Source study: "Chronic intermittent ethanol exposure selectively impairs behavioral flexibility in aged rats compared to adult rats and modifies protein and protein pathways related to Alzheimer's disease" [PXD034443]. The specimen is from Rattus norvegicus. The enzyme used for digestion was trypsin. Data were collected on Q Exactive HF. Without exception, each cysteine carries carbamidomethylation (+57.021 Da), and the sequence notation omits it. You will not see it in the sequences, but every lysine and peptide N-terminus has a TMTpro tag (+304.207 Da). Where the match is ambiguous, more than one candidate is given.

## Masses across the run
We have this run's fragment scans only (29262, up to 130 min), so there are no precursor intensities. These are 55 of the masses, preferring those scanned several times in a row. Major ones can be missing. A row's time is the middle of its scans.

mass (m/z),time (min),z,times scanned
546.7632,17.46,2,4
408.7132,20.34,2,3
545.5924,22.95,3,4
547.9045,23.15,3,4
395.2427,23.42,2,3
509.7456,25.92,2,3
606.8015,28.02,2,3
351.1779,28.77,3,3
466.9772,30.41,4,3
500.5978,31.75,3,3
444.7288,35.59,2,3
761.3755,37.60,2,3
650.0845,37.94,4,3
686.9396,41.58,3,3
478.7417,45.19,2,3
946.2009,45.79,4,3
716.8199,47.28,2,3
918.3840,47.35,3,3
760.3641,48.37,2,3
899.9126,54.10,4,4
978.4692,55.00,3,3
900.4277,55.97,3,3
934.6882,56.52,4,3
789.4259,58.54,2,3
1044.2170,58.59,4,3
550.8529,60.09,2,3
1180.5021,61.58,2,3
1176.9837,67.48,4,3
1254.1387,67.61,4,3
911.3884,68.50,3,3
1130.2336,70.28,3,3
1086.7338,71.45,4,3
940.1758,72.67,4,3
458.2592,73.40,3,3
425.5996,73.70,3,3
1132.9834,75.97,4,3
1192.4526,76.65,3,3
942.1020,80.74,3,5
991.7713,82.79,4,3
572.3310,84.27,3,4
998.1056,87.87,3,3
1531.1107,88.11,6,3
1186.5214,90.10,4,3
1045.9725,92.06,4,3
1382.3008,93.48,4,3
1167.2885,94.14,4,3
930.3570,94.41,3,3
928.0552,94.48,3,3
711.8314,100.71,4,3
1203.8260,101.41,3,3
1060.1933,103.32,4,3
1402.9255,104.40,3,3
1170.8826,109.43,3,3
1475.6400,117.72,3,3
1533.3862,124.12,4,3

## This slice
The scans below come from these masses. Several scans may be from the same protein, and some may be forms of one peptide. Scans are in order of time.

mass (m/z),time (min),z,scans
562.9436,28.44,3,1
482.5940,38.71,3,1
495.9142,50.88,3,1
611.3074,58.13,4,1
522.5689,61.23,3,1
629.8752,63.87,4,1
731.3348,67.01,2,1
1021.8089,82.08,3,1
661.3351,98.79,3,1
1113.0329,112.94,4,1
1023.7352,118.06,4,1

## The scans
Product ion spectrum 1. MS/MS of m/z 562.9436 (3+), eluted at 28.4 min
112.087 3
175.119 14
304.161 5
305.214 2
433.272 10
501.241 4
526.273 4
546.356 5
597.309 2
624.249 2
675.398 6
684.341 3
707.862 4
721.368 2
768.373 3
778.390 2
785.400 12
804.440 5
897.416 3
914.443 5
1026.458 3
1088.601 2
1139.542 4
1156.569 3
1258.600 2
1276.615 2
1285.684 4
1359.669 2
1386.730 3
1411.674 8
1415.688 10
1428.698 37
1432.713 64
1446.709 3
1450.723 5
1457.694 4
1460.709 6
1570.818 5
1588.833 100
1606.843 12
Leading candidate: QLEEQRQS(ph)ER (confidence 99%)
Fragment assignments: 175.119 y1 | 785.400 y6-H3PO4 | 433.272 b1 | 675.398 b3 | 804.440 b4 | 546.356 b2 | 304.161 y2 | 914.443 y7-H3PO4 | 1285.684 b8-H3PO4 | 707.862 b9-H3PO4++ | 501.241 y4-H3PO4 | 112.087 R-NH3 immonium | 1156.569 y9-H3PO4 | 1088.601 b6 | 305.214 tag ion

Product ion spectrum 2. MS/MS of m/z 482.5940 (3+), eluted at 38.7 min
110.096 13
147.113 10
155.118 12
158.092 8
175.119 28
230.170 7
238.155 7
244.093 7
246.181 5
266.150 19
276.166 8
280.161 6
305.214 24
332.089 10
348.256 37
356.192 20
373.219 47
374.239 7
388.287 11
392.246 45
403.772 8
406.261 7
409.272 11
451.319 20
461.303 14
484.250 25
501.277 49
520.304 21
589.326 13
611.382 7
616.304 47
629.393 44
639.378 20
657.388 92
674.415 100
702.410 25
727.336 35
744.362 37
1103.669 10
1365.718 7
Leading candidate: SQS(-h2o)LQDQPTR (confidence 90%)
Fragment assignments: 674.415 a4 | 501.277 y4 | 616.304 y5 | 373.219 y3 | 392.246 b1 | 744.362 y6 | 727.336 y6-NH3 | 175.119 y1 | 702.410 b4 | 484.250 y4-NH3 | 305.214 tag ion | 520.304 b2 | 356.192 y3-NH3 | 589.326 b3 | 158.092 y1-NH3 | 276.166 y2 | 244.093 int(QD)

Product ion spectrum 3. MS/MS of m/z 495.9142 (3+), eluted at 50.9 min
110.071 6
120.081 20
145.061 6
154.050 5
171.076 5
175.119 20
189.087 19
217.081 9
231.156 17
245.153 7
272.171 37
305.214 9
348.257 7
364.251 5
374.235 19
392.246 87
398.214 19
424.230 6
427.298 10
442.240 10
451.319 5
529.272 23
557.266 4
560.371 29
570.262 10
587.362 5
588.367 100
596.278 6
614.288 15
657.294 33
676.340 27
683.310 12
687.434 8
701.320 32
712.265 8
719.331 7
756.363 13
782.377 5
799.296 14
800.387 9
Leading candidate: SPVVSGDTS(ph)PR (confidence 95%); alternatively SPVVSGDT(ph)SPR (confidence 5%)
Fragment assignments (best match): 588.367 b3 | 392.246 b1 | 272.171 y2 | 701.320 y7-H3PO4 | 560.371 a3 | 175.119 y1 | 189.087 int(DT-CO) | 614.288 y6-H3PO4 | 799.296 y7 | 442.240 y4-H3PO4 | 800.387 y8-H3PO4 | 305.214 tag ion | 217.081 int(DT) | 687.434 b4 | 712.265 y6 | 145.061 int(SG) | 364.251 a1 | 557.266 y5-H3PO4

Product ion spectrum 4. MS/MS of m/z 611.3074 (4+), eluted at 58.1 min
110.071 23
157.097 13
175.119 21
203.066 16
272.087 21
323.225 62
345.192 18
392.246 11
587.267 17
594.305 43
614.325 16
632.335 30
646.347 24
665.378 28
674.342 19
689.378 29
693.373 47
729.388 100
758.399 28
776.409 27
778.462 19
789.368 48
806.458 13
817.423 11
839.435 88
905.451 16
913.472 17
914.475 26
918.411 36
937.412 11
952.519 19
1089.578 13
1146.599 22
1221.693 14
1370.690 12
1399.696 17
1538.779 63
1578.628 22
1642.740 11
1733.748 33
Leading candidate: SDSVLPASHGHLPQAGS(ph)LER (confidence 99%)
Fragment assignments: 839.435 y8-H3PO4 | 1538.779 y15-H3PO4 | 693.373 b4 | 594.305 b3 | 665.378 a4 | 110.071 H immonium | 1146.599 y11-H3PO4 | 175.119 y1 | 952.519 y9-H3PO4 | 778.462 a5 | 587.267 int(PASHGH) | 614.325 y6-H3PO4 | 1089.578 y10-H3PO4 | 806.458 b5 | 1370.690 y13-H3PO4 | 937.412 y8 | 392.246 b1

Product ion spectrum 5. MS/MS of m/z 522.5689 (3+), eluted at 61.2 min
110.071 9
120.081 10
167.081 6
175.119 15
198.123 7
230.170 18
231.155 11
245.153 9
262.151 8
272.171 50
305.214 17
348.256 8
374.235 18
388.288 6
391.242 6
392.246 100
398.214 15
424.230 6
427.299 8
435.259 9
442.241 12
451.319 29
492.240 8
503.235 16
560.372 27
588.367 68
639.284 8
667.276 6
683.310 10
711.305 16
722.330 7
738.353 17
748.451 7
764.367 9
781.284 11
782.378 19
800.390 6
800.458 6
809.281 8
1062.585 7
Compared with scan 3, this peptide measures about 79.96 Da heavier. Recurring here: scan 3's b1, b3, y1 and y2.
Leading candidate: SPVVS(ph)GDTS(ph)PR (confidence 90%); alternatively SPVVS(ph)GDT(ph)SPR (confidence 5%)
Fragment assignments (best match): 392.246 b1 | 588.367 b3 | 272.171 y2 | 560.372 a3 | 305.214 tag ion | 175.119 y1 | 442.241 y4-H3PO4 | 781.284 y7-H3PO4

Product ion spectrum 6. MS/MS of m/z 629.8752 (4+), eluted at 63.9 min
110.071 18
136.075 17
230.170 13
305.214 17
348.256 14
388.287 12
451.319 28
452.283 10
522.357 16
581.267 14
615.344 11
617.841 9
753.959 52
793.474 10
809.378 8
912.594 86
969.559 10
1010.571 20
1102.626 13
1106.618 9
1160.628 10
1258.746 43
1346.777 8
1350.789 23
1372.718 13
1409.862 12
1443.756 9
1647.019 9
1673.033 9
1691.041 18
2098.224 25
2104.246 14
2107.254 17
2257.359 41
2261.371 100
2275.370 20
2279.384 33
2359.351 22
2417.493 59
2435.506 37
Leading candidate: VAVVRT(ph)PPKSPSASK (confidence 85%); alternatively anything else (confidence 15%)
Fragment assignments: 912.594 b6-H3PO4 | 753.959 y9++ | 1258.746 parent++ | 451.319 y1 | 1010.571 b6 | 305.214 tag ion | 1409.862 y8 | 615.344 y11+++ | 793.474 y5

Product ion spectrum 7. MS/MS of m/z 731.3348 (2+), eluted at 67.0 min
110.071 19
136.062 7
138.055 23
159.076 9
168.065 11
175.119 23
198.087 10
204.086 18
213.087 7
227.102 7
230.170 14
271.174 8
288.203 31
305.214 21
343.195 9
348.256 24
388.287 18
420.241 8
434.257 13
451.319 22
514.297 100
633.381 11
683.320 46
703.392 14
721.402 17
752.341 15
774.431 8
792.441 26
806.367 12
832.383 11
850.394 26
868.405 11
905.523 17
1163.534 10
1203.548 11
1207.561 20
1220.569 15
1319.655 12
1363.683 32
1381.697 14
Leading candidate: ETS(ph)MDPELR (confidence 45%); alternatively ET(ph)SMDPELR (confidence 25%); alternatively anything else (confidence 30%)
Fragment assignments (best match): 514.297 y4 | 288.203 y2 | 850.394 b5-H3PO4 | 175.119 y1 | 305.214 tag ion | 434.257 b1 | 271.174 y2-NH3

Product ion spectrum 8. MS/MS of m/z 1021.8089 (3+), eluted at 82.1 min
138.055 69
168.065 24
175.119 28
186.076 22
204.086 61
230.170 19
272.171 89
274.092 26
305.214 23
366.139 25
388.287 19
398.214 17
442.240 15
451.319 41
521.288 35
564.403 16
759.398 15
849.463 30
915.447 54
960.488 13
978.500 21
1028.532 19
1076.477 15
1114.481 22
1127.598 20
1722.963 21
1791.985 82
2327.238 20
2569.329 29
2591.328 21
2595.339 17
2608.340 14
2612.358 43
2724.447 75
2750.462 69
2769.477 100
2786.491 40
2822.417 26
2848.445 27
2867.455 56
Leading candidate: TDHGAEIVYKS(ph)PVVS(ph)GDTS(ph)PR (confidence 85%); alternatively anything else (confidence 15%)
Fragment assignments: 272.171 y2 | 1791.985 b11-H3PO4 | 915.447 b6 | 521.288 b2 | 175.119 y1 | 366.139 int(VVS(ph)) | 305.214 tag ion | 1722.963 b10 | 1127.598 b8 | 1028.532 b7 | 442.240 y4-H3PO4 | 1076.477 y10-H3PO4

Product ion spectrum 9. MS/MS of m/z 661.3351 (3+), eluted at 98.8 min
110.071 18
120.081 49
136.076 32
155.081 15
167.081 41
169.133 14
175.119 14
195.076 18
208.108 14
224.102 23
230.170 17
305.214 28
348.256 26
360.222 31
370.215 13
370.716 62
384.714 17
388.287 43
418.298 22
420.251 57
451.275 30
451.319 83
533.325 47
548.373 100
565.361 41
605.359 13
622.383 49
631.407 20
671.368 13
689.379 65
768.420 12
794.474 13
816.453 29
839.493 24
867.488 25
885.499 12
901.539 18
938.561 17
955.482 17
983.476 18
Leading candidate: LDSS(ph)PVLS(ph)PGNK (confidence 90%); alternatively LDS(ph)SPVLS(ph)PGNK (confidence 10%)
Fragment assignments (best match): 451.319 y1 | 689.379 b4-H3PO4 | 622.383 y3 | 533.325 b2 | 565.361 y2 | 360.222 y4++ | 451.275 y6-H3PO4++ | 305.214 tag ion | 418.298 b1 | 983.476 b6 | 901.539 y6-H3PO4 | 955.482 a6 | 605.359 y3-NH3 | 885.499 b6-H3PO4

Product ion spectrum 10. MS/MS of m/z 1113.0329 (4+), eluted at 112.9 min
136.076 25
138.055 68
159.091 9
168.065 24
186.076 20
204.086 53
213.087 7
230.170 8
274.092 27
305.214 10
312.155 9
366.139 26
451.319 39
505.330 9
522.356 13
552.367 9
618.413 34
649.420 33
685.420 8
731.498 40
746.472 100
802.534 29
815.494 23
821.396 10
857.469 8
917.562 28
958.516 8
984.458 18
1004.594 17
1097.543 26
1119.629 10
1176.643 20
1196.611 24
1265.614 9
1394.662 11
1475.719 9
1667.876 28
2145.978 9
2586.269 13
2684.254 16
Leading candidate: SLLLADSN(deam)GY(ph)TNLPDVVQPSHSPTENSQGQS(ph)PPTK as its M+1 isotope (confidence 85%); alternatively anything else (confidence 15%)
Fragment assignments: 746.472 y4 | 731.498 b4 | 451.319 y1 | 618.413 b3 | 649.420 y3 | 802.534 b5 | 917.562 b6 | 136.076 Y immonium | 815.494 y5-H3PO4 | 1176.643 b9 | 1004.594 b7 | 2684.254 y22-NH3 | 1119.629 b8 | 305.214 tag ion | 552.367 y2 | 505.330 b2 | 2145.978 y17-NH3 | 312.155 int(PDV) | 213.087 int(PD)

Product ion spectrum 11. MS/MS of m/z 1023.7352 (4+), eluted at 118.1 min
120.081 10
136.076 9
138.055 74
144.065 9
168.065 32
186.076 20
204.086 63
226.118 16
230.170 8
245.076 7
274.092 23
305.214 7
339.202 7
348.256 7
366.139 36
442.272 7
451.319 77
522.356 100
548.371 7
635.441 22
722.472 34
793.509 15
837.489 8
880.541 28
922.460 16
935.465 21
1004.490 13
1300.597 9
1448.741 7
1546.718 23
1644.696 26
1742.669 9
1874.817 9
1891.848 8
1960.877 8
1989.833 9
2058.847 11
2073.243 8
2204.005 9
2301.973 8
Leading candidate: HLS(ph)NVS(ph)S(ph)TGSIDMVDSPQLATLADEVSASLAK (confidence 25%); alternatively HLS(ph)NVS(ph)STGS(ph)IDMVDSPQLATLADEVSASLAK (confidence 20%); alternatively HLS(ph)NVSS(ph)TGS(ph)IDMVDSPQLATLADEVSASLAK (confidence 15%); alternatively HLS(ph)NVS(ph)ST(ph)GSIDMVDSPQLATLADEVSASLAK (confidence 10%); alternatively anything else (confidence 30%)
Fragment assignments (best match): 522.356 y2 | 451.319 y1 | 722.472 y4 | 880.541 y6 | 1644.696 b12-H3PO4 | 635.441 y3 | 935.465 b5 | 226.118 int(PQ) | 793.509 y5 | 1004.490 b6-H3PO4 | 1989.833 b15-H3PO4 | 1742.669 b12 | 1874.817 b14-H3PO4 | 2301.973 b18-H3PO4 | 837.489 b5-H3PO4 | 305.214 tag ion | 339.202 int(PQL) | 442.272 b1 | 245.076 int(DE)

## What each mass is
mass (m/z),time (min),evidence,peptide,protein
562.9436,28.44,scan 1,QLEEQRQS(ph)ER,Mink1
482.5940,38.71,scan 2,SQS(-h2o)LQDQPTR,Mink1
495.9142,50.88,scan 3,SPVVSGDTS(ph)PR (site uncertain),Mapt
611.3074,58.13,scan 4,SDSVLPASHGHLPQAGS(ph)LER,Mink1
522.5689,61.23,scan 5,SPVVS(ph)GDTS(ph)PR (site uncertain),Mapt
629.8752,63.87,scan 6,VAVVRT(ph)PPKSPSASK,Mapt
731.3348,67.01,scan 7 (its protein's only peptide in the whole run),ETS(ph)MDPELR (only a guess),"Spr, if the peptide is right (rests on one peptide)"
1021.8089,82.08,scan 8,TDHGAEIVYKS(ph)PVVS(ph)GDTS(ph)PR,Mapt
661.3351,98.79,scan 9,LDSS(ph)PVLS(ph)PGNK (site uncertain),Mink1
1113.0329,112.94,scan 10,SLLLADSN(deam)GY(ph)TNLPDVVQPSHSPTENSQGQS(ph)PPTK as its M+1 isotope,Mink1
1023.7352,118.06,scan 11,HLS(ph)NVS(ph)S(ph)TGSIDMVDSPQLATLADEVSASLAK (only a guess),"Mapt, if the peptide is right"

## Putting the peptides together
- Scans 1, 2, 4, 9 and 10: 5 peptides of Misshapen-like kinase 1 (Mink1, F1LP90). These scans cover residues 455-464, 600-609, 749-768, 779-790 and 901-935 of its 1336 residues.
- Scans 3, 5, 6 and 8: 3 peptides of Microtubule-associated protein tau (Mapt, P19332). These scans cover residues 537-551 and 697-717 of its 752 residues. Scan 11 may belong here too.